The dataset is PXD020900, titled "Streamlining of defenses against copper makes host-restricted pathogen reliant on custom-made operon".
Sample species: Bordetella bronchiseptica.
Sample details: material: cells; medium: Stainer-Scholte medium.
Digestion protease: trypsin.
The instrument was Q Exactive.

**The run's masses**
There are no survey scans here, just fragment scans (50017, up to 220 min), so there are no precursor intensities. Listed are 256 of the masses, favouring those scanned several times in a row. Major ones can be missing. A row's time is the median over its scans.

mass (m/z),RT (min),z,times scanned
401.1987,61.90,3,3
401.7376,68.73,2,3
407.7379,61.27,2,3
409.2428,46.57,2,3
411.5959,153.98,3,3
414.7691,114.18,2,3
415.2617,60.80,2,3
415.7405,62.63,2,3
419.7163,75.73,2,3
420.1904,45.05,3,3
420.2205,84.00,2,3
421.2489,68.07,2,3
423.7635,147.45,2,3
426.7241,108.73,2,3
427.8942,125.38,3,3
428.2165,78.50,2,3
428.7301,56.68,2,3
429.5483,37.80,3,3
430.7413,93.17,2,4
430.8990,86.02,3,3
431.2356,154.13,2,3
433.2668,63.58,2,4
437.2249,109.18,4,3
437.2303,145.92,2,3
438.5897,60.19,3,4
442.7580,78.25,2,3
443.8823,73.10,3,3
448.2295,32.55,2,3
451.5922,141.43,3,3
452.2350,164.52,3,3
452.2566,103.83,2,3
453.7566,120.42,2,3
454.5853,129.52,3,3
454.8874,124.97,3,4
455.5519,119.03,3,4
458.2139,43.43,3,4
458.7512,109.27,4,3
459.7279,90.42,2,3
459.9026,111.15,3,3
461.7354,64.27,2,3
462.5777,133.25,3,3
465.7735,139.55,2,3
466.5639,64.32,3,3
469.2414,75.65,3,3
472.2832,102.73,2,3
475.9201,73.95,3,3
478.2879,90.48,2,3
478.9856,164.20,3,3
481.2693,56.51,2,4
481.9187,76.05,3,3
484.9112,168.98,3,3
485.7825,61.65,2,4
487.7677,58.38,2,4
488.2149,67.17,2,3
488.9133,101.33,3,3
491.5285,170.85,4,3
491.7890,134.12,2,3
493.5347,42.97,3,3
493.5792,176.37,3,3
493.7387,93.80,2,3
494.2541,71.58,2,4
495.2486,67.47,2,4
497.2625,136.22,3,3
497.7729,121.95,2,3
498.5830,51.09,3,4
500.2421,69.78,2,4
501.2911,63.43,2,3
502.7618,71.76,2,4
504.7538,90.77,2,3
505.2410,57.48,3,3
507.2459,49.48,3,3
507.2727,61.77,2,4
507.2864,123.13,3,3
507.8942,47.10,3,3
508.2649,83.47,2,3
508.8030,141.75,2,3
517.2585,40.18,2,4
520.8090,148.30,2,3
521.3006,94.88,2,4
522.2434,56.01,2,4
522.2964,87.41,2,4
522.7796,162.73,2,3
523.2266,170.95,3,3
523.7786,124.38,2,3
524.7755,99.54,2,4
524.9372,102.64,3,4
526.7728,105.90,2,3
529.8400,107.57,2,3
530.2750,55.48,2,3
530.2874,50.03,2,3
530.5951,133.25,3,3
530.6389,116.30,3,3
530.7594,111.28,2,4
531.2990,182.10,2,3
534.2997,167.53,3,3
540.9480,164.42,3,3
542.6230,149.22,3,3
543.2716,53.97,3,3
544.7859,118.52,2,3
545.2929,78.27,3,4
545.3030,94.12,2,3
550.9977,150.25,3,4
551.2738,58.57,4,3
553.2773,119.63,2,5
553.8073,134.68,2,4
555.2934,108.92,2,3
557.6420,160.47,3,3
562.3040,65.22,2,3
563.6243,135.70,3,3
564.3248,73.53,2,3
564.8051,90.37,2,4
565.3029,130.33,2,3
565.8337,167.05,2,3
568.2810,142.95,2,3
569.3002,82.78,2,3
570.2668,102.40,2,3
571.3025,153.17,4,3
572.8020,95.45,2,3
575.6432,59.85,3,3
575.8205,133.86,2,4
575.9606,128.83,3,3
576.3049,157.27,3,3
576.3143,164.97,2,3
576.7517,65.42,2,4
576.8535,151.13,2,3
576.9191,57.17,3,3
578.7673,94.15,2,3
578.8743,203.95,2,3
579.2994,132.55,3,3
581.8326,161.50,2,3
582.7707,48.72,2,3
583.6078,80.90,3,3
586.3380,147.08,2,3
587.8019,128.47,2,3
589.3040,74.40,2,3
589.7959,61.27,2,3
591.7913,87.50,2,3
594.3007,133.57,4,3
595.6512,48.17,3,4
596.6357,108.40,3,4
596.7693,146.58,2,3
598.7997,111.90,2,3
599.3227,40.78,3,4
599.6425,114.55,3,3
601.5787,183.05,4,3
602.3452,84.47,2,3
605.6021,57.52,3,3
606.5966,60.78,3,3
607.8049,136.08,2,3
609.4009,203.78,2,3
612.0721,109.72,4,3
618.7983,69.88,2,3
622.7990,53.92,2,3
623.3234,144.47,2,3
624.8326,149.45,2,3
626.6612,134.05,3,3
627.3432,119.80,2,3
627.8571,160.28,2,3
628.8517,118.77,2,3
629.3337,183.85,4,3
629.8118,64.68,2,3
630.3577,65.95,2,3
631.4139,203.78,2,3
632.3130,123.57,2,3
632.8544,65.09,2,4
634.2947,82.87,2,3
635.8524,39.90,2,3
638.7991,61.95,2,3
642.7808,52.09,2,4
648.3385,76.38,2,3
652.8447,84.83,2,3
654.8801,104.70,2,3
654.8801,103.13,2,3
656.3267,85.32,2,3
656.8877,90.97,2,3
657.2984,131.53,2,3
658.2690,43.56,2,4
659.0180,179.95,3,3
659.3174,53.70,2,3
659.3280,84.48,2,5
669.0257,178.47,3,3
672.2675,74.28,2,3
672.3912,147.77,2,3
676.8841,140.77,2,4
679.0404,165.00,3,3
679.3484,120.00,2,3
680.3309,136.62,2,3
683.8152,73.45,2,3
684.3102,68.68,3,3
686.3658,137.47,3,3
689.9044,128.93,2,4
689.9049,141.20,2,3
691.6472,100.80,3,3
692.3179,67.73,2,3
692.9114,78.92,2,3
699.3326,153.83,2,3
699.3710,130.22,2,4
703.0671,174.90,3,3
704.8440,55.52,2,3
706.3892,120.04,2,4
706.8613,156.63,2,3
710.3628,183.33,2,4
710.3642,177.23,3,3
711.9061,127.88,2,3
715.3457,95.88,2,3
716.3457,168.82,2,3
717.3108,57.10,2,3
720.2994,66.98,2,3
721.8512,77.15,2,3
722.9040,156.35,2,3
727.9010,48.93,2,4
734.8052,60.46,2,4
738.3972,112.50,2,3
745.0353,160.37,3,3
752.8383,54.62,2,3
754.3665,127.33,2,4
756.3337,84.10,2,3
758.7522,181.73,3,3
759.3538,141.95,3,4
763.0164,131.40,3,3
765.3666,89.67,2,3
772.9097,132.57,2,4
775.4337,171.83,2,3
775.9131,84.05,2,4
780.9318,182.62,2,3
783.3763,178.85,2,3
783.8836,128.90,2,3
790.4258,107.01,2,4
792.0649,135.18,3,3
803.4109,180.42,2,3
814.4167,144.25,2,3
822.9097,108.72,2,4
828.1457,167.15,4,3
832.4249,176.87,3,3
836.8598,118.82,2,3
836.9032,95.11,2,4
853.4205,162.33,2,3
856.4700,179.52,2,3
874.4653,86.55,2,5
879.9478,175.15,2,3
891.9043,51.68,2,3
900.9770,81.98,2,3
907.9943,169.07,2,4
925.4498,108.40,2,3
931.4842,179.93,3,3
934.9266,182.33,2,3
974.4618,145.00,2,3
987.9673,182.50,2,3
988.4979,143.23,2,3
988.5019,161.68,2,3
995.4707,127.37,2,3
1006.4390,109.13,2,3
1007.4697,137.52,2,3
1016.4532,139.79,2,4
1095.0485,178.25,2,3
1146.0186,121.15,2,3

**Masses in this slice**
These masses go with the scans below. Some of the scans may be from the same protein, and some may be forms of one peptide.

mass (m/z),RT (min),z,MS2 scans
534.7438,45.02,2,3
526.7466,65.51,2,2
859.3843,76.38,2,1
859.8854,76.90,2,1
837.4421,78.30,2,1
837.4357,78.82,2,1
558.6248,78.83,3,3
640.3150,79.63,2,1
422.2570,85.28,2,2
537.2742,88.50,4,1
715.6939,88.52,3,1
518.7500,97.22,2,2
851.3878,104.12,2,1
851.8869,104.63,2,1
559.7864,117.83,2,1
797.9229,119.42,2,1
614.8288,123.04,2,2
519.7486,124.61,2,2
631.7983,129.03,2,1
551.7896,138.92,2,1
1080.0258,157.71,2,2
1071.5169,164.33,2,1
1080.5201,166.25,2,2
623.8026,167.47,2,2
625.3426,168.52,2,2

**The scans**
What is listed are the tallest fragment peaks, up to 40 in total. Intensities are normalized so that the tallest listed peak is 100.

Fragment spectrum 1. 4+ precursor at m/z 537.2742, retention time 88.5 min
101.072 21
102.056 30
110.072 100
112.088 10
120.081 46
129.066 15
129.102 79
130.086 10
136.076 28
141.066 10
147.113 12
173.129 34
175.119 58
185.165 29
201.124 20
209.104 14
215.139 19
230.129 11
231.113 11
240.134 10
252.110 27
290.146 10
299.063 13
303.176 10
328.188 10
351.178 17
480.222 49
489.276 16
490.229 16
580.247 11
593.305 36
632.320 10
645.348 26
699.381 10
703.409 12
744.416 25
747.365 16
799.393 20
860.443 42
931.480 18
Suggested sequence: HNVELIGANEHAIEKAEDR via the M+1 peak, 0.98
Protein: Carbamoyl phosphate synthase large chain (carB, A0ABR4R870)
Annotation:
101.072 21 internal-GA-CO
102.056 30 immonium E
110.072 100 immonium H
112.088 10 immonium R-NH3
120.081 46 unknown
129.066 15 internal-GA
129.102 79 unknown
130.086 10 unknown
136.076 28 unknown
141.066 10 unknown
147.113 12 unknown
173.129 34 unknown
175.119 58 y1
185.165 29 unknown
201.124 20 unknown
209.104 14 internal-HA
215.139 19 unknown
230.129 11 unknown
231.113 11 unknown
240.134 10 unknown
252.110 27 b2
290.146 10 y2
299.063 13 unknown
303.176 10 unknown
328.188 10 unknown
351.178 17 b3
480.222 49 b4
489.276 16 unknown
490.229 16 y4
580.247 11 unknown
593.305 36 b5
632.320 10 unknown
645.348 26 unknown
699.381 10 unknown
703.409 12 unknown
744.416 25 unknown
747.365 16 y6
799.393 20 unknown
860.443 42 y7
931.480 18 y8

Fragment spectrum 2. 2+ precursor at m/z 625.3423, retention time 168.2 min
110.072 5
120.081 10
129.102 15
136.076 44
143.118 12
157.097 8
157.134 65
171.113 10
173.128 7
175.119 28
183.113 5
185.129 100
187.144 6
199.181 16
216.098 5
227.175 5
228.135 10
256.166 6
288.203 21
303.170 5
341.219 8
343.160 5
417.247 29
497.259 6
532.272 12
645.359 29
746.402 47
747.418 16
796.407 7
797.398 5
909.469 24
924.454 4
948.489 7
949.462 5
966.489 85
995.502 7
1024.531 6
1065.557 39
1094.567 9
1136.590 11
Suggested sequence: LAVGYTLDELR, 0.99
Protein: Carbamoyl phosphate synthase large chain (carB, A0ABR4R870)
Annotation:
110.072 5 unknown
120.081 10 unknown
129.102 15 internal-VG-CO
136.076 44 immonium Y
143.118 12 internal-AV-CO
157.097 8 internal-VG
157.134 65 a2
171.113 10 internal-AV
173.128 7 unknown
175.119 28 y1
183.113 5 unknown
185.129 100 b2
187.144 6 unknown
199.181 16 unknown
216.098 5 unknown
227.175 5 unknown
228.135 10 internal-AVG
256.166 6 unknown
288.203 21 y2
303.170 5 unknown
341.219 8 b4
343.160 5 unknown
417.247 29 y3
497.259 6 unknown
532.272 12 y4
645.359 29 y5
746.402 47 y6
747.418 16 unknown
796.407 7 unknown
797.398 5 unknown
909.469 24 y7
924.454 4 unknown
948.489 7 unknown
949.462 5 y8-NH3
966.489 85 y8
995.502 7 unknown
1024.531 6 unknown
1065.557 39 y9
1094.567 9 unknown
1136.590 11 y10

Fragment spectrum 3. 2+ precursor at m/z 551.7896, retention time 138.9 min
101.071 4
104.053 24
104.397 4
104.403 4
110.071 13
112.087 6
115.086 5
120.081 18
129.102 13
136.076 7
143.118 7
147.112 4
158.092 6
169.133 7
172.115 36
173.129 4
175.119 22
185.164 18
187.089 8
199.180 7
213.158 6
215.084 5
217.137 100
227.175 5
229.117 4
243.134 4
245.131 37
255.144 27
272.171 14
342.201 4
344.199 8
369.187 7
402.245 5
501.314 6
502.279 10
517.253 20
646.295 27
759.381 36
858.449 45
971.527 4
Suggested sequence: MIVIEMNPR, 0.99
Protein: Carbamoyl phosphate synthase large chain (carB, A0ABR4R870)
Annotation:
101.071 4 unknown
104.053 24 immonium M
104.397 4 unknown
104.403 4 unknown
110.071 13 unknown
112.087 6 immonium R-NH3
115.086 5 unknown
120.081 18 unknown
129.102 13 unknown
136.076 7 unknown
143.118 7 unknown
147.112 4 unknown
158.092 6 y1-NH3
169.133 7 unknown
172.115 36 unknown
173.129 4 unknown
175.119 22 y1
185.164 18 internal-IV-CO
187.089 8 unknown
199.180 7 unknown
213.158 6 internal-IV
215.084 5 unknown
217.137 100 a2
227.175 5 unknown
229.117 4 unknown
243.134 4 internal-IE
245.131 37 b2
255.144 27 y2-NH3
272.171 14 y2
342.201 4 internal-VIE
344.199 8 b3
369.187 7 y3-NH3
402.245 5 unknown
501.314 6 unknown
502.279 10 unknown
517.253 20 y4
646.295 27 y5
759.381 36 y6
858.449 45 y7
971.527 4 y8

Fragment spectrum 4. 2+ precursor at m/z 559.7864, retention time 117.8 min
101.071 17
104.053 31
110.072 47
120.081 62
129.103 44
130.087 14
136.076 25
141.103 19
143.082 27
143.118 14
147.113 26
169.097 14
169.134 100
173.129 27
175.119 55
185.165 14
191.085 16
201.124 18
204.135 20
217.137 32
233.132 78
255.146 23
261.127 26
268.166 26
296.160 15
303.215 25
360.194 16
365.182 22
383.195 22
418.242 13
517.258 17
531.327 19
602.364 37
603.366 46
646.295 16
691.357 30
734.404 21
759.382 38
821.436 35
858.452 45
Against scan 3, this peptide measures about 15.99 Da heavier. The peaks in common include scan 3's y1, y4, y5, y6 and y7. Moved by the same mass: scan 3's b2 to 261.13, b3 to 360.19.
Suggested sequence: M(+15.99)IVIEMNPR, 0.99
Protein: Carbamoyl phosphate synthase large chain (carB, A0ABR4R870)
Annotation:
101.071 17 unknown
104.053 31 immonium M
110.072 47 unknown
120.081 62 unknown
129.103 44 unknown
130.087 14 unknown
136.076 25 unknown
141.103 19 unknown
143.082 27 unknown
143.118 14 unknown
147.113 26 unknown
169.097 14 unknown
169.134 100 unknown
173.129 27 unknown
175.119 55 y1
185.165 14 unknown
191.085 16 unknown
201.124 18 unknown
204.135 20 unknown
217.137 32 unknown
233.132 78 a2
255.146 23 y2-NH3
261.127 26 b2
268.166 26 unknown
296.160 15 unknown
303.215 25 unknown
360.194 16 b3
365.182 22 unknown
383.195 22 unknown
418.242 13 unknown
517.258 17 y4
531.327 19 unknown
602.364 37 unknown
603.366 46 unknown
646.295 16 y5
691.357 30 unknown
734.404 21 unknown
759.382 38 y6
821.436 35 unknown
858.452 45 y7

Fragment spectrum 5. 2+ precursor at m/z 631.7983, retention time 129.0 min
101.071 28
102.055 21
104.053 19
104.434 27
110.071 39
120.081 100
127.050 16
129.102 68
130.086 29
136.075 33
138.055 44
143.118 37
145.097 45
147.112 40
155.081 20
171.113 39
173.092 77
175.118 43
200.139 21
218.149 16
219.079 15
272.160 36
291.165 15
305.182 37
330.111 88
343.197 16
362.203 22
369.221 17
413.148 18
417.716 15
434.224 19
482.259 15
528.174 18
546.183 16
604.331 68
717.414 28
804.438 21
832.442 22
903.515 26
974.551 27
Suggested sequence: (-17.03)-QAM(+15.99)TDIGLESAK, 0.99
Protein: Carbamoyl phosphate synthase large chain (carB, A0ABR4R870)
Annotation:
101.071 28 immonium Q
102.055 21 immonium E
104.053 19 immonium M
104.434 27 unknown
110.071 39 unknown
120.081 100 unknown
127.050 16 unknown
129.102 68 y1-H2O
130.086 29 y1-NH3
136.075 33 unknown
138.055 44 unknown
143.118 37 unknown
145.097 45 unknown
147.112 40 y1
155.081 20 a2
171.113 39 unknown
173.092 77 unknown
175.118 43 unknown
200.139 21 y2-H2O
218.149 16 y2
219.079 15 unknown
272.160 36 unknown
291.165 15 unknown
305.182 37 y3
330.111 88 b3
343.197 16 unknown
362.203 22 unknown
369.221 17 unknown
413.148 18 b4-H2O
417.716 15 unknown
434.224 19 y4
482.259 15 unknown
528.174 18 b5-H2O
546.183 16 b5
604.331 68 y6
717.414 28 y7
804.438 21 unknown
832.442 22 y8
903.515 26 unknown
974.551 27 unknown

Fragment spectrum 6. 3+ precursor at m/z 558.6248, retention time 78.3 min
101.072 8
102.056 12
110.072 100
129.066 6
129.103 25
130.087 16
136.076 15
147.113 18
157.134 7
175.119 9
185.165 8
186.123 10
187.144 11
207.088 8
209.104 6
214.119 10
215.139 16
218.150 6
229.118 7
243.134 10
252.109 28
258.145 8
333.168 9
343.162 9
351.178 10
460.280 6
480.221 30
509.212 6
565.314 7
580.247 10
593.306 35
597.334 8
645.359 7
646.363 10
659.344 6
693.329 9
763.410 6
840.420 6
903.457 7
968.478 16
Suggested sequence: HNVELIGANEHAIEK, 0.99
Protein: Carbamoyl phosphate synthase large chain (carB, A0ABR4R870)
Annotation:
101.072 8 internal-GA-CO
102.056 12 immonium E
110.072 100 immonium H
129.066 6 internal-GA
129.103 25 y1-H2O
130.087 16 y1-NH3
136.076 15 unknown
147.113 18 y1
157.134 7 unknown
175.119 9 unknown
185.165 8 unknown
186.123 10 internal-NV-CO
187.144 11 unknown
207.088 8 unknown
209.104 6 internal-HA
214.119 10 internal-NV
215.139 16 internal-EL-CO
218.150 6 unknown
229.118 7 internal-VE
243.134 10 internal-EL
252.109 28 b2
258.145 8 y2-H2O
333.168 9 b3-H2O
343.162 9 internal-NVE
351.178 10 b3
460.280 6 y4
480.221 30 b4
509.212 6 unknown
565.314 7 a5
580.247 10 unknown
593.306 35 b5
597.334 8 y5
645.359 7 unknown
646.363 10 unknown
659.344 6 unknown
693.329 9 unknown
763.410 6 b7
840.420 6 y7
903.457 7 unknown
968.478 16 y9

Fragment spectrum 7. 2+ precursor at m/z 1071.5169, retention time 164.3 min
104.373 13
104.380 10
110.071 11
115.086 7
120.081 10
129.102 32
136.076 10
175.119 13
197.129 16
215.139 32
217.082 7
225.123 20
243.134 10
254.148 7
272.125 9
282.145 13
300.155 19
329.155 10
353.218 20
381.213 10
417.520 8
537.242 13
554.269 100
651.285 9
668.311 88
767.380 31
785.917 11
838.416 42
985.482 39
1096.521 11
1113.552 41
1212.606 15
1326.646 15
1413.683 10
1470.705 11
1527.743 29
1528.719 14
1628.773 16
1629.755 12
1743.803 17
Suggested sequence: EIGVDTGGSNVQFAVNPQN(-17.03)GR, 0.70 or none of these, 0.30
Protein: Carbamoyl phosphate synthase large chain (carB, A0ABR4R870), if the peptide is right
Annotation:
104.373 13 unknown
104.380 10 unknown
110.071 11 unknown
115.086 7 unknown
120.081 10 immonium F
129.102 32 unknown
136.076 10 unknown
175.119 13 y1
197.129 16 unknown
215.139 32 a2
217.082 7 internal-DT
225.123 20 b2-H2O
243.134 10 b2
254.148 7 unknown
272.125 9 internal-GVD
282.145 13 b3-H2O
300.155 19 b3
329.155 10 y3
353.218 20 unknown
381.213 10 b4-H2O
417.520 8 unknown
537.242 13 y5-NH3
554.269 100 y5
651.285 9 y6-NH3
668.311 88 y6
767.380 31 y7
785.917 11 unknown
838.416 42 y8
985.482 39 y9
1096.521 11 y10-NH3
1113.552 41 y10
1212.606 15 y11
1326.646 15 y12
1413.683 10 y13
1470.705 11 y14
1527.743 29 y15
1528.719 14 unknown
1628.773 16 y16
1629.755 12 unknown
1743.803 17 y17

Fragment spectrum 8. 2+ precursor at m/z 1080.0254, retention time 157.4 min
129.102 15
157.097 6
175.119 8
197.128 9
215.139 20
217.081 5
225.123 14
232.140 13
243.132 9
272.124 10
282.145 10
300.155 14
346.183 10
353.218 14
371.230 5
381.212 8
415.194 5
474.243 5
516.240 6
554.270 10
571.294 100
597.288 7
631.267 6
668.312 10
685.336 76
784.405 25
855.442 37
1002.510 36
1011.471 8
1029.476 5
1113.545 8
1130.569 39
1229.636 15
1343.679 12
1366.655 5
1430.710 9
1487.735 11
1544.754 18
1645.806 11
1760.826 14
Suggested sequence: EIGVDTGGSNVQFAVNPQNGR, 0.99
Protein: Carbamoyl phosphate synthase large chain (carB, A0ABR4R870)
Annotation:
129.102 15 internal-GV-CO
157.097 6 internal-GV
175.119 8 y1
197.128 9 unknown
215.139 20 a2
217.081 5 internal-DT
225.123 14 b2-H2O
232.140 13 y2
243.132 9 b2
272.124 10 internal-GVD
282.145 10 b3-H2O
300.155 14 b3
346.183 10 y3
353.218 14 unknown
371.230 5 unknown
381.212 8 b4-H2O
415.194 5 unknown
474.243 5 y4
516.240 6 unknown
554.270 10 y5-NH3
571.294 100 y5
597.288 7 b6-H2O
631.267 6 unknown
668.312 10 y6-NH3
685.336 76 y6
784.405 25 y7
855.442 37 y8
1002.510 36 y9
1011.471 8 b11-H2O
1029.476 5 b11
1113.545 8 y10-NH3
1130.569 39 y10
1229.636 15 y11
1343.679 12 y12
1366.655 5 unknown
1430.710 9 y13
1487.735 11 y14
1544.754 18 y15
1645.806 11 y16
1760.826 14 y17

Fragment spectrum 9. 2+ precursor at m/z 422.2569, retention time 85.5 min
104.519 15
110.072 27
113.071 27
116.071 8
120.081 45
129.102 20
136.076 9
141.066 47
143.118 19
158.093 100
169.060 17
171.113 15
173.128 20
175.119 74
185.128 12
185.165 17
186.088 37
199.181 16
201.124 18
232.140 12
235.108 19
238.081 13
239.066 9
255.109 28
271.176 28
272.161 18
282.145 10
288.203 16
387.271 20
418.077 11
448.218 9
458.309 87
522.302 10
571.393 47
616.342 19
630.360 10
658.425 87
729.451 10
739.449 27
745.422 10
Suggested sequence: NASIAVLR, 0.99
Protein: Carbamoyl phosphate synthase large chain (carB, A0ABR4R870)
Annotation:
104.519 15 unknown
110.072 27 unknown
113.071 27 unknown
116.071 8 unknown
120.081 45 unknown
129.102 20 unknown
136.076 9 unknown
141.066 47 unknown
143.118 19 internal-AV-CO
158.093 100 a2
169.060 17 b2-NH3
171.113 15 internal-AV
173.128 20 internal-SI-CO
175.119 74 y1
185.128 12 internal-IA
185.165 17 unknown
186.088 37 b2
199.181 16 unknown
201.124 18 internal-SI
232.140 12 unknown
235.108 19 unknown
238.081 13 unknown
239.066 9 unknown
255.109 28 b3-H2O
271.176 28 y2-NH3
272.161 18 internal-ASI
282.145 10 unknown
288.203 16 y2
387.271 20 y3
418.077 11 unknown
448.218 9 unknown
458.309 87 y4
522.302 10 unknown
571.393 47 y5
616.342 19 unknown
630.360 10 unknown
658.425 87 y6
729.451 10 unknown
739.449 27 unknown
745.422 10 unknown

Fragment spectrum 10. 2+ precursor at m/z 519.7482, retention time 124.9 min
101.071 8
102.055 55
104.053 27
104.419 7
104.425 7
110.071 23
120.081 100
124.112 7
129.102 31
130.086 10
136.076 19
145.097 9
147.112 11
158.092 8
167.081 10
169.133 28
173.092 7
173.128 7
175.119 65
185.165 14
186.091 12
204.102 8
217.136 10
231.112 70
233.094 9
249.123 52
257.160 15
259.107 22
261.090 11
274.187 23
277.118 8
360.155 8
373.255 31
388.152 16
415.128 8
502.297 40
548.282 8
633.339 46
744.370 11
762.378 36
Suggested sequence: EFEMEVVR, 0.99
Protein: Carbamoyl phosphate synthase large chain (carB, A0ABR4R870)
Annotation:
101.071 8 unknown
102.055 55 a1
104.053 27 immonium M
104.419 7 unknown
104.425 7 unknown
110.071 23 unknown
120.081 100 immonium F
124.112 7 unknown
129.102 31 unknown
130.086 10 unknown
136.076 19 unknown
145.097 9 unknown
147.112 11 unknown
158.092 8 y1-NH3
167.081 10 unknown
169.133 28 unknown
173.092 7 unknown
173.128 7 unknown
175.119 65 y1
185.165 14 unknown
186.091 12 unknown
204.102 8 unknown
217.136 10 unknown
231.112 70 unknown
233.094 9 internal-EM-CO
249.123 52 a2
257.160 15 y2-NH3
259.107 22 b2-H2O
261.090 11 internal-EM
274.187 23 y2
277.118 8 b2
360.155 8 internal-MEV
373.255 31 y3
388.152 16 b3-H2O
415.128 8 unknown
502.297 40 y4
548.282 8 unknown
633.339 46 y5
744.370 11 y6-H2O
762.378 36 y6

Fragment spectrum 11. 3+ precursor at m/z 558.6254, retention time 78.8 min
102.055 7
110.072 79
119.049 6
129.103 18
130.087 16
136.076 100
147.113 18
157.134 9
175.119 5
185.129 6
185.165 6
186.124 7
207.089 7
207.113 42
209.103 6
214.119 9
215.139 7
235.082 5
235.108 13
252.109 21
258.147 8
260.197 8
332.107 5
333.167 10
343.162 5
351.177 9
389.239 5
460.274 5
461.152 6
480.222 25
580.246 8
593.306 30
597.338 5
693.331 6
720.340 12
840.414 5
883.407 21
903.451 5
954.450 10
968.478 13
The same precursor as scan 6. Shared peaks include scan 6's b3, b4, b5, y1, y4, y5, y7 and y9.
Suggested sequence: HNVELIGANEHAIEK, 0.99
Protein: Carbamoyl phosphate synthase large chain (carB, A0ABR4R870)
Annotation:
102.055 7 immonium E
110.072 79 immonium H
119.049 6 unknown
129.103 18 y1-H2O
130.087 16 y1-NH3
136.076 100 unknown
147.113 18 y1
157.134 9 internal-AI-CO
175.119 5 unknown
185.129 6 internal-AI
185.165 6 unknown
186.124 7 internal-NV-CO
207.089 7 unknown
207.113 42 unknown
209.103 6 internal-HA
214.119 9 internal-NV
215.139 7 unknown
235.082 5 b2-NH3
235.108 13 unknown
252.109 21 b2
258.147 8 y2-H2O
260.197 8 unknown
332.107 5 unknown
333.167 10 b3-H2O
343.162 5 internal-NVE
351.177 9 b3
389.239 5 y3
460.274 5 y4
461.152 6 unknown
480.222 25 b4
580.246 8 unknown
593.306 30 b5
597.338 5 y5
693.331 6 unknown
720.340 12 unknown
840.414 5 y7
883.407 21 unknown
903.451 5 unknown
954.450 10 unknown
968.478 13 y9

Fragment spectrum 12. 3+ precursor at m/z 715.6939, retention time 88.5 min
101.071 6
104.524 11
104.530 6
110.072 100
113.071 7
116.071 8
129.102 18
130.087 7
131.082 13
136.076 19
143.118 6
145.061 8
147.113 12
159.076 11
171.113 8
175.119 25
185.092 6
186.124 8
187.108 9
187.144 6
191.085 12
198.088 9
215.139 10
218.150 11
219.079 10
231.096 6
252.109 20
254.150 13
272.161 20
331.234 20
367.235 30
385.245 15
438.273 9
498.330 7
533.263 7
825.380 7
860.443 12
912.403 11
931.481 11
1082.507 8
Relative to scan 11, the neutral mass is about 471.21 Da heavier. The peaks in common include that scan's b2. Moved by the same mass: scan 11's y3 to 860.44 (y7 here), y4 to 931.48 (y8 here).
Suggested sequence: HNVELIGANEHAIEKAEDR, 0.60 or none of these, 0.40
Protein: Carbamoyl phosphate synthase large chain (carB, A0ABR4R870), if the peptide is right
Annotation:
101.071 6 unknown
104.524 11 unknown
104.530 6 unknown
110.072 100 immonium H
113.071 7 unknown
116.071 8 unknown
129.102 18 unknown
130.087 7 unknown
131.082 13 unknown
136.076 19 unknown
143.118 6 unknown
145.061 8 unknown
147.113 12 unknown
159.076 11 unknown
171.113 8 unknown
175.119 25 y1
185.092 6 unknown
186.124 8 unknown
187.108 9 unknown
187.144 6 unknown
191.085 12 unknown
198.088 9 unknown
215.139 10 unknown
218.150 11 unknown
219.079 10 unknown
231.096 6 unknown
252.109 20 b2
254.150 13 unknown
272.161 20 unknown
331.234 20 unknown
367.235 30 unknown
385.245 15 unknown
438.273 9 unknown
498.330 7 unknown
533.263 7 unknown
825.380 7 unknown
860.443 12 y7
912.403 11 unknown
931.481 11 y8
1082.507 8 unknown

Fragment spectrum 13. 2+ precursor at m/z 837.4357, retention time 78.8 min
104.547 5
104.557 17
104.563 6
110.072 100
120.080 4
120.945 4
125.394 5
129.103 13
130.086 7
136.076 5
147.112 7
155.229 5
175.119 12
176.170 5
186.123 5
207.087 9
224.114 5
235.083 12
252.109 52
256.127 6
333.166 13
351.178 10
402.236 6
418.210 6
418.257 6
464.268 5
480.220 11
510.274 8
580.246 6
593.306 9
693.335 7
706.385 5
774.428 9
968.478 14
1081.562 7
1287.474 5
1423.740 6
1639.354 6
Same neutral mass as scan 11, at another charge and at about the same time. Shared peaks include scan 11's b2, b3, b4, b5, y1 and y9.
Suggested sequence: HNVELIGANEHAIEK, 0.90
Protein: Carbamoyl phosphate synthase large chain (carB, A0ABR4R870)
Annotation:
104.547 5 unknown
104.557 17 unknown
104.563 6 unknown
110.072 100 immonium H
120.080 4 unknown
120.945 4 unknown
125.394 5 unknown
129.103 13 y1-H2O
130.086 7 y1-NH3
136.076 5 unknown
147.112 7 y1
155.229 5 unknown
175.119 12 unknown
176.170 5 unknown
186.123 5 unknown
207.087 9 unknown
224.114 5 a2
235.083 12 b2-NH3
252.109 52 b2
256.127 6 unknown
333.166 13 b3-H2O
351.178 10 b3
402.236 6 unknown
418.210 6 unknown
418.257 6 unknown
464.268 5 unknown
480.220 11 b4
510.274 8 unknown
580.246 6 unknown
593.306 9 b5
693.335 7 unknown
706.385 5 b6
774.428 9 unknown
968.478 14 y9
1081.562 7 y10
1287.474 5 unknown
1423.740 6 unknown
1639.354 6 unknown

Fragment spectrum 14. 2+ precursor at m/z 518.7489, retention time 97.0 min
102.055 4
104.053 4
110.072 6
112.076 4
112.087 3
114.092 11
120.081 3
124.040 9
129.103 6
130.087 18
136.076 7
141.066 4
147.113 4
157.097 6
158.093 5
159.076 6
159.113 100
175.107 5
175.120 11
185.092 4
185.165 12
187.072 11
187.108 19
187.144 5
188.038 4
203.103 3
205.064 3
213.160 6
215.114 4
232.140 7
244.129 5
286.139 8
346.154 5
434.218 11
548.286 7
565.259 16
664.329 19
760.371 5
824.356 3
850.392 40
Suggested sequence: SVGEVMAMGR, 0.99
Protein: Carbamoyl phosphate synthase large chain (carB, A0ABR4R870)
Annotation:
102.055 4 immonium E
104.053 4 immonium M
110.072 6 unknown
112.076 4 unknown
112.087 3 immonium R-NH3
114.092 11 unknown
120.081 3 unknown
124.040 9 unknown
129.103 6 internal-VG-CO
130.087 18 unknown
136.076 7 unknown
141.066 4 unknown
147.113 4 unknown
157.097 6 internal-VG
158.093 5 y1-NH3
159.076 6 internal-GE-CO
159.113 100 a2
175.107 5 unknown
175.120 11 y1
185.092 4 unknown
185.165 12 unknown
187.072 11 internal-GE
187.108 19 b2
187.144 5 unknown
188.038 4 unknown
203.103 3 unknown
205.064 3 unknown
213.160 6 unknown
215.114 4 y2-NH3
232.140 7 y2
244.129 5 b3
286.139 8 internal-VGE
346.154 5 y3-NH3
434.218 11 y4
548.286 7 unknown
565.259 16 y5
664.329 19 y6
760.371 5 unknown
824.356 3 unknown
850.392 40 y8

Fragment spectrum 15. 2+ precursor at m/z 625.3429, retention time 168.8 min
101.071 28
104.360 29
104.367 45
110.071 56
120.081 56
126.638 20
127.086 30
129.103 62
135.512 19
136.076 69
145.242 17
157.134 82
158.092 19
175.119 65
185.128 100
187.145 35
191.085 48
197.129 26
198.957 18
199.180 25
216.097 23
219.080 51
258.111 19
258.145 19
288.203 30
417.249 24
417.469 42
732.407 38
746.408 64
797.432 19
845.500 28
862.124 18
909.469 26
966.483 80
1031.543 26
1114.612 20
The same precursor as scan 2. Shared peaks include scan 2's b2, y1, y2, y3, y6, y7 and y8.
Suggested sequence: LAVGYTLDELR, 0.99
Protein: Carbamoyl phosphate synthase large chain (carB, A0ABR4R870)
Annotation:
101.071 28 unknown
104.360 29 unknown
104.367 45 unknown
110.071 56 unknown
120.081 56 unknown
126.638 20 unknown
127.086 30 unknown
129.103 62 unknown
135.512 19 unknown
136.076 69 immonium Y
145.242 17 unknown
157.134 82 a2
158.092 19 y1-NH3
175.119 65 y1
185.128 100 b2
187.145 35 unknown
191.085 48 unknown
197.129 26 unknown
198.957 18 unknown
199.180 25 unknown
216.097 23 unknown
219.080 51 unknown
258.111 19 unknown
258.145 19 unknown
288.203 30 y2
417.249 24 y3
417.469 42 unknown
732.407 38 unknown
746.408 64 y6
797.432 19 unknown
845.500 28 unknown
862.124 18 unknown
909.469 26 y7
966.483 80 y8
1031.543 26 unknown
1114.612 20 unknown

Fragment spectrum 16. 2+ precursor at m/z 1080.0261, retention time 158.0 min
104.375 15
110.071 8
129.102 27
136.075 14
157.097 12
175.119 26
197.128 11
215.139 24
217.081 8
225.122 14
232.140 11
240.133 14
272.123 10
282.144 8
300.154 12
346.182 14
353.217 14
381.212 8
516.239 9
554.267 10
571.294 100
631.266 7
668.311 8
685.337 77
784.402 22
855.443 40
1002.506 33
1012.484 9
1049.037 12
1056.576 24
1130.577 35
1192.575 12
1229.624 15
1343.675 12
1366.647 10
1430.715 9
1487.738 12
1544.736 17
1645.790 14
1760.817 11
Same precursor as scan 8. Recurring here: that scan's y10, y11, y12, y13, y14, y15, y16 and y17.
Suggested sequence: EIGVDTGGSNVQFAVNPQNGR, 0.99
Protein: Carbamoyl phosphate synthase large chain (carB, A0ABR4R870)
Annotation:
104.375 15 unknown
110.071 8 unknown
129.102 27 internal-GV-CO
136.075 14 unknown
157.097 12 internal-GV
175.119 26 y1
197.128 11 unknown
215.139 24 a2
217.081 8 internal-DT
225.122 14 b2-H2O
232.140 11 y2
240.133 14 unknown
272.123 10 internal-GVD
282.144 8 b3-H2O
300.154 12 b3
346.182 14 y3
353.217 14 unknown
381.212 8 b4-H2O
516.239 9 unknown
554.267 10 y5-NH3
571.294 100 y5
631.266 7 unknown
668.311 8 y6-NH3
685.337 77 y6
784.402 22 y7
855.443 40 y8
1002.506 33 y9
1012.484 9 unknown
1049.037 12 unknown
1056.576 24 unknown
1130.577 35 y10
1192.575 12 unknown
1229.624 15 y11
1343.675 12 y12
1366.647 10 unknown
1430.715 9 y13
1487.738 12 y14
1544.736 17 y15
1645.790 14 y16
1760.817 11 y17

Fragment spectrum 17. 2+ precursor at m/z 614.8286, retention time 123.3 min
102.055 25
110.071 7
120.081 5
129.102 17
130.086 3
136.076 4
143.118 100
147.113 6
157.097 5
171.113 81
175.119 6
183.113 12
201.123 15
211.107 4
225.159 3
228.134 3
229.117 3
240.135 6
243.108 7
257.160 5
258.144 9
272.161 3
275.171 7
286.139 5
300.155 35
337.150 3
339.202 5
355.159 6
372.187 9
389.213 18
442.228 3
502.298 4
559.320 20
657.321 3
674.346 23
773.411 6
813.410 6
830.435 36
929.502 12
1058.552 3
Suggested sequence: GLEVGVDGLNQK, 0.99
Protein: Carbamoyl phosphate synthase large chain (carB, A0ABR4R870)
Annotation:
102.055 25 immonium E
110.071 7 unknown
120.081 5 unknown
129.102 17 y1-H2O
130.086 3 y1-NH3
136.076 4 unknown
143.118 100 a2
147.113 6 y1
157.097 5 internal-VG
171.113 81 b2
175.119 6 unknown
183.113 12 unknown
201.123 15 internal-EV-CO
211.107 4 internal-EV-H2O
225.159 3 unknown
228.134 3 internal-LN
229.117 3 internal-EV
240.135 6 unknown
243.108 7 internal-NQ
257.160 5 y2-H2O
258.144 9 y2-NH3
272.161 3 a3
275.171 7 y2
286.139 5 internal-EVG
300.155 35 b3
337.150 3 unknown
339.202 5 unknown
355.159 6 unknown
372.187 9 y3-NH3
389.213 18 y3
442.228 3 unknown
502.298 4 y4
559.320 20 y5
657.321 3 y6-NH3
674.346 23 y6
773.411 6 y7
813.410 6 y8-NH3
830.435 36 y8
929.502 12 y9
1058.552 3 y10

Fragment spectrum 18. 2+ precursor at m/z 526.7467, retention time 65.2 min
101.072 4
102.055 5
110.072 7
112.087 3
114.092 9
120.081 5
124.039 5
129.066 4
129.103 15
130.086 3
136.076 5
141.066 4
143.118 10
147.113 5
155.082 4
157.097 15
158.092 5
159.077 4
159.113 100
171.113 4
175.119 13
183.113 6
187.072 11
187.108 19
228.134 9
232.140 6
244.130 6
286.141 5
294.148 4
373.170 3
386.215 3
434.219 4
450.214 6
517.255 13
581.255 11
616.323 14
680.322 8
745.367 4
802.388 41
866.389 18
Relative to scan 14, this peptide measures about 16.00 Da heavier. Shared peaks include scan 14's b2, b3, y1, y2 and y4. Shifted by that mass: that scan's y5 to 581.26, y6 to 680.32, y8 to 866.39.
Suggested sequence: SVGEVM(+15.99)AMGR, 0.65 or SVGEVMAM(+15.99)GR, 0.30
Protein: Carbamoyl phosphate synthase large chain (carB, A0ABR4R870)
Annotation for the first candidate:
101.072 4 unknown
102.055 5 immonium E
110.072 7 unknown
112.087 3 immonium R-NH3
114.092 9 unknown
120.081 5 unknown
124.039 5 unknown
129.066 4 unknown
129.103 15 internal-VG-CO
130.086 3 unknown
136.076 5 unknown
141.066 4 unknown
143.118 10 unknown
147.113 5 unknown
155.082 4 unknown
157.097 15 internal-VG
158.092 5 y1-NH3
159.077 4 internal-GE-CO
159.113 100 a2
171.113 4 unknown
175.119 13 y1
183.113 6 unknown
187.072 11 internal-GE
187.108 19 b2
228.134 9 unknown
232.140 6 y2
244.130 6 b3
286.141 5 internal-VGE
294.148 4 unknown
373.170 3 b4
386.215 3 unknown
434.219 4 y4
450.214 6 unknown
517.255 13 y5-CH4SO
581.255 11 y5
616.323 14 y6-CH4SO
680.322 8 y6
745.367 4 y7-CH4SO
802.388 41 y8-CH4SO
866.389 18 y8

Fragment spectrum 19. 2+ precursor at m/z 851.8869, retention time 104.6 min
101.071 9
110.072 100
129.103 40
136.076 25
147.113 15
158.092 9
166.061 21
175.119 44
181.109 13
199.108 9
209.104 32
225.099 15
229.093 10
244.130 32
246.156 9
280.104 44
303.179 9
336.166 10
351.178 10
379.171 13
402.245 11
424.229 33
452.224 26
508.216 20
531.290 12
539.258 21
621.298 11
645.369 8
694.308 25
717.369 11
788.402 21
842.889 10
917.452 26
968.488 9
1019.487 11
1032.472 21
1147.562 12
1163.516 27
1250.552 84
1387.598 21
Suggested sequence: SGVAHSMDEAWEVQR via the M+1 peak, 0.99
Protein: Carbamoyl phosphate synthase large chain (carB, A0ABR4R870)
Annotation:
101.071 9 immonium Q
110.072 100 immonium H
129.103 40 unknown
136.076 25 unknown
147.113 15 unknown
158.092 9 y1-NH3
166.061 21 unknown
175.119 44 y1
181.109 13 internal-AH-CO
199.108 9 unknown
209.104 32 internal-AH
225.099 15 internal-HS
229.093 10 unknown
244.130 32 b3
246.156 9 unknown
280.104 44 unknown
303.179 9 y2
336.166 10 unknown
351.178 10 unknown
379.171 13 unknown
402.245 11 y3
424.229 33 a5
452.224 26 b5
508.216 20 unknown
531.290 12 y4
539.258 21 b6
621.298 11 unknown
645.369 8 unknown
694.308 25 y11++
717.369 11 y5
788.402 21 y6
842.889 10 unknown
917.452 26 y7
968.488 9 unknown
1019.487 11 unknown
1032.472 21 y8
1147.562 12 unknown
1163.516 27 y9
1250.552 84 y10
1387.598 21 y11

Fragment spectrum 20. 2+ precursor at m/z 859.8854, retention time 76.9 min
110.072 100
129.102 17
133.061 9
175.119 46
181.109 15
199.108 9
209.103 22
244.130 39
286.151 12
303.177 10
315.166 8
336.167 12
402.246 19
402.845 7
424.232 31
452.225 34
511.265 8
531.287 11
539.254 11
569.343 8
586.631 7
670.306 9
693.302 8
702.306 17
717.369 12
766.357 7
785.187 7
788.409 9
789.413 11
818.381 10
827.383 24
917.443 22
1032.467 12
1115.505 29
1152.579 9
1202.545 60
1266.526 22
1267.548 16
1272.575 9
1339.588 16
Suggested sequence: SGVAHSM(+15.99)DEAWEVQR via the M+1 peak, 0.99
Protein: Carbamoyl phosphate synthase large chain (carB, A0ABR4R870)
Annotation:
110.072 100 immonium H
129.102 17 unknown
133.061 9 unknown
175.119 46 y1
181.109 15 internal-AH-CO
199.108 9 unknown
209.103 22 internal-AH
244.130 39 b3
286.151 12 y2-NH3
303.177 10 y2
315.166 8 b4
336.167 12 unknown
402.246 19 y3
402.845 7 unknown
424.232 31 a5
452.225 34 b5
511.265 8 a6
531.287 11 y4
539.254 11 b6
569.343 8 unknown
586.631 7 unknown
670.306 9 y11-CH4SO++
693.302 8 y11-H2O++
702.306 17 y11++
717.369 12 y5
766.357 7 unknown
785.187 7 unknown
788.409 9 y6
789.413 11 y6 isotope
818.381 10 unknown
827.383 24 prec-CH4SO++
917.443 22 y7
1032.467 12 y8
1115.505 29 y9-CH4SO
1152.579 9 unknown
1202.545 60 y10-CH4SO
1266.526 22 y10
1267.548 16 unknown
1272.575 9 unknown
1339.588 16 unknown

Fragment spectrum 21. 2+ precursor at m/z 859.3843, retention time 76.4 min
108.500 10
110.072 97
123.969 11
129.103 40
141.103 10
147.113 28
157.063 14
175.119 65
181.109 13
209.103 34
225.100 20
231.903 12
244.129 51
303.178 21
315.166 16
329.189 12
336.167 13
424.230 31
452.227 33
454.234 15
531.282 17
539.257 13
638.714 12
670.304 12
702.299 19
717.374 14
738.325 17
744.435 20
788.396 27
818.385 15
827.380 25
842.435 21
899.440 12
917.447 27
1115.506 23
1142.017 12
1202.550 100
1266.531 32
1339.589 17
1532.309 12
Suggested sequence: SGVAHSM(+15.99)DEAWEVQR, 0.99
Protein: Carbamoyl phosphate synthase large chain (carB, A0ABR4R870)
Annotation:
108.500 10 unknown
110.072 97 immonium H
123.969 11 unknown
129.103 40 unknown
141.103 10 unknown
147.113 28 unknown
157.063 14 unknown
175.119 65 y1
181.109 13 internal-AH-CO
209.103 34 internal-AH
225.100 20 internal-HS
231.903 12 unknown
244.129 51 b3
303.178 21 y2
315.166 16 b4
329.189 12 unknown
336.167 13 unknown
424.230 31 a5
452.227 33 b5
454.234 15 unknown
531.282 17 y4
539.257 13 b6
638.714 12 unknown
670.304 12 y11-CH4SO++
702.299 19 y11++
717.374 14 y5
738.325 17 unknown
744.435 20 unknown
788.396 27 y6
818.385 15 unknown
827.380 25 prec-CH4SO++
842.435 21 unknown
899.440 12 y7-H2O
917.447 27 y7
1115.506 23 y9-CH4SO
1142.017 12 unknown
1202.550 100 y10-CH4SO
1266.531 32 y10
1339.589 17 unknown
1532.309 12 unknown

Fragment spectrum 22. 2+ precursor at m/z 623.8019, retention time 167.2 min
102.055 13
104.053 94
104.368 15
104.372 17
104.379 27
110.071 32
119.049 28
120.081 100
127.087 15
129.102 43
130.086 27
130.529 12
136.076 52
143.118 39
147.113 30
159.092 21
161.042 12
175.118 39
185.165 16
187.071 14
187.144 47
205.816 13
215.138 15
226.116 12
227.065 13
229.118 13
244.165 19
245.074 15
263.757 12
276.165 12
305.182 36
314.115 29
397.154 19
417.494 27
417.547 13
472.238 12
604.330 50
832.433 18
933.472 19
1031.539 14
Compared with scan 5, this peptide measures about 15.99 Da lighter. The peaks in common include that scan's y1, y3, y6 and y8. Moved by the same mass: scan 5's b3 to 314.12.
Suggested sequence: (-17.03)-QAMTDIGLESAK, 0.90
Protein: Carbamoyl phosphate synthase large chain (carB, A0ABR4R870)
Annotation:
102.055 13 immonium E
104.053 94 immonium M
104.368 15 unknown
104.372 17 unknown
104.379 27 unknown
110.071 32 unknown
119.049 28 unknown
120.081 100 unknown
127.087 15 unknown
129.102 43 y1-H2O
130.086 27 y1-NH3
130.529 12 unknown
136.076 52 unknown
143.118 39 unknown
147.113 30 y1
159.092 21 unknown
161.042 12 unknown
175.118 39 unknown
185.165 16 unknown
187.071 14 unknown
187.144 47 unknown
205.816 13 unknown
215.138 15 unknown
226.116 12 unknown
227.065 13 unknown
229.118 13 unknown
244.165 19 unknown
245.074 15 unknown
263.757 12 unknown
276.165 12 unknown
305.182 36 y3
314.115 29 b3
397.154 19 b4-H2O
417.494 27 unknown
417.547 13 unknown
472.238 12 unknown
604.330 50 y6
832.433 18 y8
933.472 19 y9
1031.539 14 unknown

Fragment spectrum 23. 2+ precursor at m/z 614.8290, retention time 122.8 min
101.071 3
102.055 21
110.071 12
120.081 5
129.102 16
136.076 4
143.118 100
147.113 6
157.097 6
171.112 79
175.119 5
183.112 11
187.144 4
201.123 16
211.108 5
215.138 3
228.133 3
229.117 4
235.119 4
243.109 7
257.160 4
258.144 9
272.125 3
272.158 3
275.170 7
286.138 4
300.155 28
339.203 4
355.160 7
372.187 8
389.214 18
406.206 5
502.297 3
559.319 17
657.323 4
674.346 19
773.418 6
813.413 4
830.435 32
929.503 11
Same precursor as scan 17. Recurring here: that scan's y2, y3, y4, y5, y6, y7, y8 and y9.
Suggested sequence: GLEVGVDGLNQK, 0.99
Protein: Carbamoyl phosphate synthase large chain (carB, A0ABR4R870)
Annotation:
101.071 3 immonium Q
102.055 21 immonium E
110.071 12 unknown
120.081 5 unknown
129.102 16 y1-H2O
136.076 4 unknown
143.118 100 a2
147.113 6 y1
157.097 6 internal-VG
171.112 79 b2
175.119 5 unknown
183.112 11 unknown
187.144 4 unknown
201.123 16 internal-EV-CO
211.108 5 internal-EV-H2O
215.138 3 unknown
228.133 3 internal-LN
229.117 4 internal-EV
235.119 4 unknown
243.109 7 internal-NQ
257.160 4 y2-H2O
258.144 9 y2-NH3
272.125 3 internal-GVD
272.158 3 a3
275.170 7 y2
286.138 4 internal-EVG
300.155 28 b3
339.203 4 unknown
355.160 7 unknown
372.187 8 y3-NH3
389.214 18 y3
406.206 5 unknown
502.297 3 y4
559.319 17 y5
657.323 4 y6-NH3
674.346 19 y6
773.418 6 y7
813.413 4 y8-NH3
830.435 32 y8
929.503 11 y9

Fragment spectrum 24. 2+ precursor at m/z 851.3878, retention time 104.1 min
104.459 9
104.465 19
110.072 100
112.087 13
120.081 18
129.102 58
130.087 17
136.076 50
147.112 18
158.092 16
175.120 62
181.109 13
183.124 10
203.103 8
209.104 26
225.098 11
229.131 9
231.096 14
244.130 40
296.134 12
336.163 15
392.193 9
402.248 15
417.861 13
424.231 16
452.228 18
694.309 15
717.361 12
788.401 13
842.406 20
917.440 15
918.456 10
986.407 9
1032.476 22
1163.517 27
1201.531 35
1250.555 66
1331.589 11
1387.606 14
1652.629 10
Against scan 21, the neutral mass is about 15.99 Da lighter. Recurring here: scan 21's b3, b5, y1, y5, y6 and y7. Moved by the same mass, divided by the ion's charge: scan 21's y10 to 1250.56, y11++ to 694.31.
Suggested sequence: SGVAHSMDEAWEVQR, 0.99
Protein: Carbamoyl phosphate synthase large chain (carB, A0ABR4R870)
Annotation:
104.459 9 unknown
104.465 19 unknown
110.072 100 immonium H
112.087 13 immonium R-NH3
120.081 18 unknown
129.102 58 unknown
130.087 17 unknown
136.076 50 unknown
147.112 18 unknown
158.092 16 y1-NH3
175.120 62 y1
181.109 13 internal-AH-CO
183.124 10 unknown
203.103 8 unknown
209.104 26 internal-AH
225.098 11 internal-HS
229.131 9 unknown
231.096 14 unknown
244.130 40 b3
296.134 12 internal-AHS
336.163 15 unknown
392.193 9 unknown
402.248 15 y3
417.861 13 unknown
424.231 16 a5
452.228 18 b5
694.309 15 y11++
717.361 12 y5
788.401 13 y6
842.406 20 unknown
917.440 15 y7
918.456 10 unknown
986.407 9 unknown
1032.476 22 y8
1163.517 27 y9
1201.531 35 unknown
1250.555 66 y10
1331.589 11 unknown
1387.606 14 y11
1652.629 10 unknown

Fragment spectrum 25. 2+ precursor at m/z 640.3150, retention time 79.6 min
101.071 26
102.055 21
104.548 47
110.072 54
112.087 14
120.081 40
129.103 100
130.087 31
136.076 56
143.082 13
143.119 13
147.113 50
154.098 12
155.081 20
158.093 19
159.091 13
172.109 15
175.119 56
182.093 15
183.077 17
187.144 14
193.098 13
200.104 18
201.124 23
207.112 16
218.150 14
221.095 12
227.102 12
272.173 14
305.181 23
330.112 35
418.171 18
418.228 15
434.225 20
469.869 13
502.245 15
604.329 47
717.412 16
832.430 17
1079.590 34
Compared with scan 5, this peptide measures about 17.03 Da heavier. Recurring here: scan 5's y1, y2, y3, y4, y6, y7 and y8.
Suggested sequence: QAM(+15.99)TDIGLESAK, 0.99
Protein: Carbamoyl phosphate synthase large chain (carB, A0ABR4R870)
Annotation:
101.071 26 a1
102.055 21 immonium E
104.548 47 unknown
110.072 54 unknown
112.087 14 unknown
120.081 40 unknown
129.103 100 y1-H2O
130.087 31 y1-NH3
136.076 56 unknown
143.082 13 unknown
143.119 13 unknown
147.113 50 y1
154.098 12 unknown
155.081 20 unknown
158.093 19 unknown
159.091 13 unknown
172.109 15 a2
175.119 56 unknown
182.093 15 b2-H2O
183.077 17 b2-NH3
187.144 14 unknown
193.098 13 unknown
200.104 18 b2
201.124 23 y2-NH3
207.112 16 unknown
218.150 14 y2
221.095 12 unknown
227.102 12 unknown
272.173 14 unknown
305.181 23 y3
330.112 35 b3-NH3
418.171 18 unknown
418.228 15 unknown
434.225 20 y4
469.869 13 unknown
502.245 15 unknown
604.329 47 y6
717.412 16 y7
832.430 17 y8
1079.590 34 unknown

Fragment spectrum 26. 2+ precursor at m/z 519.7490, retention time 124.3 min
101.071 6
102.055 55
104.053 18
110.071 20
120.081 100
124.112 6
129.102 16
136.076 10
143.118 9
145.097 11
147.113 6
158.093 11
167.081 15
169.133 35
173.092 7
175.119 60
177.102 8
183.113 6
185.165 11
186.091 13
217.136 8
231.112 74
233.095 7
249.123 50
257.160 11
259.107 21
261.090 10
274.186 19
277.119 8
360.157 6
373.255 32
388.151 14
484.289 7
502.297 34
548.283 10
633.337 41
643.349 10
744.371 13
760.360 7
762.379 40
Same precursor as scan 10. Shared peaks include that scan's b2, y1, y2, y3, y4, y5 and y6.
Suggested sequence: EFEMEVVR, 0.99
Protein: Carbamoyl phosphate synthase large chain (carB, A0ABR4R870)
Annotation:
101.071 6 unknown
102.055 55 a1
104.053 18 immonium M
110.071 20 unknown
120.081 100 immonium F
124.112 6 unknown
129.102 16 unknown
136.076 10 unknown
143.118 9 unknown
145.097 11 unknown
147.113 6 unknown
158.093 11 y1-NH3
167.081 15 unknown
169.133 35 unknown
173.092 7 unknown
175.119 60 y1
177.102 8 unknown
183.113 6 unknown
185.165 11 unknown
186.091 13 unknown
217.136 8 unknown
231.112 74 unknown
233.095 7 internal-EM-CO
249.123 50 a2
257.160 11 y2-NH3
259.107 21 b2-H2O
261.090 10 internal-EM
274.186 19 y2
277.119 8 b2
360.157 6 internal-MEV
373.255 32 y3
388.151 14 b3-H2O
484.289 7 y4-H2O
502.297 34 y4
548.283 10 unknown
633.337 41 y5
643.349 10 unknown
744.371 13 y6-H2O
760.360 7 unknown
762.379 40 y6

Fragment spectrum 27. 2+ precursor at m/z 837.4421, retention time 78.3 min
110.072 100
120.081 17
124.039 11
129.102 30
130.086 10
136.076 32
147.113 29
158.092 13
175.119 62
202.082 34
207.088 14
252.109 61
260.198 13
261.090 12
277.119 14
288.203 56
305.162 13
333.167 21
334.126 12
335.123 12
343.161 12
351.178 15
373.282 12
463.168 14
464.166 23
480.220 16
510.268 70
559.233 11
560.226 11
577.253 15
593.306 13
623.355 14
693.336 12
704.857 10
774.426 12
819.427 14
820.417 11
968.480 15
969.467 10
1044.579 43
The same precursor as scan 13. Recurring here: that scan's b2, b3, b4, b5, y1 and y9.
Suggested sequence: HNVELIGANEHAIEK, 0.90
Protein: Carbamoyl phosphate synthase large chain (carB, A0ABR4R870)
Annotation:
110.072 100 immonium H
120.081 17 unknown
124.039 11 unknown
129.102 30 y1-H2O
130.086 10 y1-NH3
136.076 32 unknown
147.113 29 y1
158.092 13 unknown
175.119 62 unknown
202.082 34 unknown
207.088 14 unknown
252.109 61 b2
260.198 13 unknown
261.090 12 unknown
277.119 14 unknown
288.203 56 unknown
305.162 13 unknown
333.167 21 b3-H2O
334.126 12 unknown
335.123 12 unknown
343.161 12 internal-NVE
351.178 15 b3
373.282 12 unknown
463.168 14 unknown
464.166 23 unknown
480.220 16 b4
510.268 70 unknown
559.233 11 unknown
560.226 11 unknown
577.253 15 unknown
593.306 13 b5
623.355 14 unknown
693.336 12 unknown
704.857 10 unknown
774.426 12 unknown
819.427 14 unknown
820.417 11 unknown
968.480 15 y9
969.467 10 unknown
1044.579 43 unknown

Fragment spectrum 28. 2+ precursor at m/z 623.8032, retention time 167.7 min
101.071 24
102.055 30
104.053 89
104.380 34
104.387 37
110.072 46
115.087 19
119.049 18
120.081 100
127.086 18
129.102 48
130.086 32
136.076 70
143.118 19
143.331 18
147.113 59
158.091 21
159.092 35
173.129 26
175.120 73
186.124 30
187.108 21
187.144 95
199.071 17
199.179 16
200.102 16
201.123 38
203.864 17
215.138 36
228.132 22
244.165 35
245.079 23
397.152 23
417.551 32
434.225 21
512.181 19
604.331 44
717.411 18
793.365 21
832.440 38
Same precursor as scan 22. Shared peaks include scan 22's y1, y6 and y8.
Suggested sequence: (-17.03)-QAMTDIGLESAK, 0.90
Protein: Carbamoyl phosphate synthase large chain (carB, A0ABR4R870)
Annotation:
101.071 24 immonium Q
102.055 30 immonium E
104.053 89 immonium M
104.380 34 unknown
104.387 37 unknown
110.072 46 unknown
115.087 19 unknown
119.049 18 unknown
120.081 100 unknown
127.086 18 unknown
129.102 48 y1-H2O
130.086 32 y1-NH3
136.076 70 unknown
143.118 19 unknown
143.331 18 unknown
147.113 59 y1
158.091 21 unknown
159.092 35 unknown
173.129 26 unknown
175.120 73 unknown
186.124 30 unknown
187.108 21 unknown
187.144 95 unknown
199.071 17 unknown
199.179 16 unknown
200.102 16 unknown
201.123 38 y2-NH3
203.864 17 unknown
215.138 36 unknown
228.132 22 unknown
244.165 35 unknown
245.079 23 unknown
397.152 23 b4-H2O
417.551 32 unknown
434.225 21 y4
512.181 19 b5-H2O
604.331 44 y6
717.411 18 y7
793.365 21 unknown
832.440 38 y8

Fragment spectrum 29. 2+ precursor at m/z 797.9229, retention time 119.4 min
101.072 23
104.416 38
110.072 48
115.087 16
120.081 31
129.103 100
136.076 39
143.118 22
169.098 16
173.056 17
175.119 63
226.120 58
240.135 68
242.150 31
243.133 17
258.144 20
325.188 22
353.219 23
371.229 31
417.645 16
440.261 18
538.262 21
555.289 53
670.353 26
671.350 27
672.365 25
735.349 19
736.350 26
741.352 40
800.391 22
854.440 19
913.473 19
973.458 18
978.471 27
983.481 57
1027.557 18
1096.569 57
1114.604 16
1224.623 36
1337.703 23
Suggested sequence: EKLQIELGEPGPER, 0.99
Protein: Carbamoyl phosphate synthase large chain (carB, A0ABR4R870)
Annotation:
101.072 23 immonium Q
104.416 38 unknown
110.072 48 unknown
115.087 16 unknown
120.081 31 unknown
129.103 100 unknown
136.076 39 unknown
143.118 22 unknown
169.098 16 unknown
173.056 17 unknown
175.119 63 y1
226.120 58 unknown
240.135 68 b2-H2O
242.150 31 internal-LQ
243.133 17 internal-IE
258.144 20 b2
325.188 22 unknown
353.219 23 b3-H2O
371.229 31 b3
417.645 16 unknown
440.261 18 unknown
538.262 21 y5-NH3
555.289 53 y5
670.353 26 unknown
671.350 27 unknown
672.365 25 unknown
735.349 19 unknown
736.350 26 unknown
741.352 40 y7
800.391 22 unknown
854.440 19 y8
913.473 19 unknown
973.458 18 unknown
978.471 27 unknown
983.481 57 y9
1027.557 18 unknown
1096.569 57 y10
1114.604 16 unknown
1224.623 36 y11
1337.703 23 y12

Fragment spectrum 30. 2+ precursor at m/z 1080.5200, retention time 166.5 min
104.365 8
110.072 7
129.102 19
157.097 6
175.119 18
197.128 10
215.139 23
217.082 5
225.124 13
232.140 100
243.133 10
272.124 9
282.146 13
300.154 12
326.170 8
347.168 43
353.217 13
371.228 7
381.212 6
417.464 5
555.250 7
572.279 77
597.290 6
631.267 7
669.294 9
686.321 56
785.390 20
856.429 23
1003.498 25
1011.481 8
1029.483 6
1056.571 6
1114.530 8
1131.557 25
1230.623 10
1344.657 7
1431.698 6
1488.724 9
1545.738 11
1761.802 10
Compared with scan 16, this peptide measures about 0.99 Da heavier. The peaks in common include that scan's b3, y1 and y2. Moved by the same mass: that scan's y3 to 347.17, y5 to 572.28, y6 to 686.32, y7 to 785.39, y8 to 856.43.
Suggested sequence: EIGVDTGGSNVQFAVNPQN(+0.98)GR, 0.99
Protein: Carbamoyl phosphate synthase large chain (carB, A0ABR4R870)
Annotation:
104.365 8 unknown
110.072 7 unknown
129.102 19 internal-GV-CO
157.097 6 internal-GV
175.119 18 y1
197.128 10 unknown
215.139 23 a2
217.082 5 internal-DT
225.124 13 b2-H2O
232.140 100 y2
243.133 10 b2
272.124 9 internal-GVD
282.146 13 b3-H2O
300.154 12 b3
326.170 8 unknown
347.168 43 y3
353.217 13 unknown
371.228 7 unknown
381.212 6 b4-H2O
417.464 5 unknown
555.250 7 y5-NH3
572.279 77 y5
597.290 6 b6-H2O
631.267 7 unknown
669.294 9 y6-NH3
686.321 56 y6
785.390 20 y7
856.429 23 y8
1003.498 25 y9
1011.481 8 b11-H2O
1029.483 6 b11
1056.571 6 unknown
1114.530 8 y10-NH3
1131.557 25 y10
1230.623 10 y11
1344.657 7 y12
1431.698 6 y13
1488.724 9 y14
1545.738 11 y15
1761.802 10 y17

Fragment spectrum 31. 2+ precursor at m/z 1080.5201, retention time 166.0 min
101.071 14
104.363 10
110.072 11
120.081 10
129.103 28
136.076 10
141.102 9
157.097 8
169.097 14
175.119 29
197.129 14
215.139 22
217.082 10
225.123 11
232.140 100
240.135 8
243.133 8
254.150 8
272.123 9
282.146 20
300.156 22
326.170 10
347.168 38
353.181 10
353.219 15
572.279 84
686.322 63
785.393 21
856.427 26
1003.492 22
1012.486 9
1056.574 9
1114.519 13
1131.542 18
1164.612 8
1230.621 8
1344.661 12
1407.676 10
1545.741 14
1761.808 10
The same precursor as scan 30. The peaks in common include that scan's y6, y7, y8, y9, y11, y12, y15 and y17.
Suggested sequence: EIGVDTGGSNVQFAVNPQN(+0.98)GR, 0.99
Protein: Carbamoyl phosphate synthase large chain (carB, A0ABR4R870)
Annotation:
101.071 14 immonium Q
104.363 10 unknown
110.072 11 unknown
120.081 10 immonium F
129.103 28 internal-GV-CO
136.076 10 unknown
141.102 9 unknown
157.097 8 internal-GV
169.097 14 unknown
175.119 29 y1
197.129 14 unknown
215.139 22 a2
217.082 10 internal-DT
225.123 11 b2-H2O
232.140 100 y2
240.135 8 unknown
243.133 8 b2
254.150 8 unknown
272.123 9 internal-GVD
282.146 20 b3-H2O
300.156 22 b3
326.170 10 unknown
347.168 38 y3
353.181 10 unknown
353.219 15 unknown
572.279 84 y5
686.322 63 y6
785.393 21 y7
856.427 26 y8
1003.492 22 y9
1012.486 9 unknown
1056.574 9 unknown
1114.519 13 y10-NH3
1131.542 18 unknown
1164.612 8 unknown
1230.621 8 y11
1344.661 12 y12
1407.676 10 unknown
1545.741 14 y15
1761.808 10 y17

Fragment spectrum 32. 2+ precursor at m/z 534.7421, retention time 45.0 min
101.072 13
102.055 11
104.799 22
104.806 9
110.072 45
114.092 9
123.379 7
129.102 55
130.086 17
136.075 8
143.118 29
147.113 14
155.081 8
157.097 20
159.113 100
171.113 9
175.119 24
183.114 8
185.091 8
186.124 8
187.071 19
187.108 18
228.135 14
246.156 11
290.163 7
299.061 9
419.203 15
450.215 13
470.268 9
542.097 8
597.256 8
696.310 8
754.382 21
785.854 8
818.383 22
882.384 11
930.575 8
Compared with scan 14, this peptide measures about 31.99 Da heavier. Shared peaks include scan 14's b2 and y1. Moved by the same mass: scan 14's y5 to 597.26, y6 to 696.31, y8 to 882.38.
Suggested sequence: SVGEVM(+15.99)AM(+15.99)GR, 0.99
Protein: Carbamoyl phosphate synthase large chain (carB, A0ABR4R870)
Annotation:
101.072 13 unknown
102.055 11 immonium E
104.799 22 unknown
104.806 9 unknown
110.072 45 unknown
114.092 9 unknown
123.379 7 unknown
129.102 55 unknown
130.086 17 unknown
136.075 8 unknown
143.118 29 unknown
147.113 14 unknown
155.081 8 unknown
157.097 20 unknown
159.113 100 a2
171.113 9 unknown
175.119 24 y1
183.114 8 unknown
185.091 8 unknown
186.124 8 unknown
187.071 19 unknown
187.108 18 b2
228.135 14 unknown
246.156 11 unknown
290.163 7 unknown
299.061 9 unknown
419.203 15 unknown
450.215 13 y4
470.268 9 unknown
542.097 8 unknown
597.256 8 y5
696.310 8 y6
754.382 21 unknown
785.854 8 unknown
818.383 22 y8-CH4SO
882.384 11 y8
930.575 8 unknown

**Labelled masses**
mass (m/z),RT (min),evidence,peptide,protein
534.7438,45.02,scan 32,SVGEVM(+15.99)AM(+15.99)GR,carB
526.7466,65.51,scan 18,SVGEVM(+15.99)AMGR (site uncertain),carB
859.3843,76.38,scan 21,SGVAHSM(+15.99)DEAWEVQR,carB
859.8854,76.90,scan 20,SGVAHSM(+15.99)DEAWEVQR via the M+1 peak,carB
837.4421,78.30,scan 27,HNVELIGANEHAIEK,carB
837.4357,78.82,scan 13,HNVELIGANEHAIEK,carB
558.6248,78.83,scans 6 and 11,HNVELIGANEHAIEK,carB
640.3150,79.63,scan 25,QAM(+15.99)TDIGLESAK,carB
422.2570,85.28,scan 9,NASIAVLR,carB
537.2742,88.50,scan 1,HNVELIGANEHAIEKAEDR via the M+1 peak,carB
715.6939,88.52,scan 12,HNVELIGANEHAIEKAEDR (uncertain),"carB, if the peptide is right"
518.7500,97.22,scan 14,SVGEVMAMGR,carB
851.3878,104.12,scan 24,SGVAHSMDEAWEVQR,carB
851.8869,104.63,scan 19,SGVAHSMDEAWEVQR via the M+1 peak,carB
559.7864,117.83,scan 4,M(+15.99)IVIEMNPR,carB
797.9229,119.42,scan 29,EKLQIELGEPGPER,carB
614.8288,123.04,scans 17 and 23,GLEVGVDGLNQK,carB
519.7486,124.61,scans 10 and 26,EFEMEVVR,carB
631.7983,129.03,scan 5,(-17.03)-QAM(+15.99)TDIGLESAK,carB
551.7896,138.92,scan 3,MIVIEMNPR,carB
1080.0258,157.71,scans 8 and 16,EIGVDTGGSNVQFAVNPQNGR,carB
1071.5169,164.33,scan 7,EIGVDTGGSNVQFAVNPQN(-17.03)GR (uncertain),"carB, if the peptide is right"
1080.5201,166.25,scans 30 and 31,EIGVDTGGSNVQFAVNPQN(+0.98)GR,carB
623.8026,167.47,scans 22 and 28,(-17.03)-QAMTDIGLESAK,carB
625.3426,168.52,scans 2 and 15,LAVGYTLDELR,carB

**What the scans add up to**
- Scans 1, 2, 3, 4, 5, 6, 8, 9, 10, 11, 13, 14, 15, 16, 17, 18, 19, 20, 21, 22, 23, 24, 25, 26, 27, 28, 29, 30, 31 and 32: 12 peptides of Carbamoyl phosphate synthase large chain (carB, A0ABR4R870). These scans cover residues 111-129, 134-160, 222-229, 273-310, 333-343, 387-396, 408-419 and 424-437 of its 1080 residues. Scans 7 and 12 may belong here too.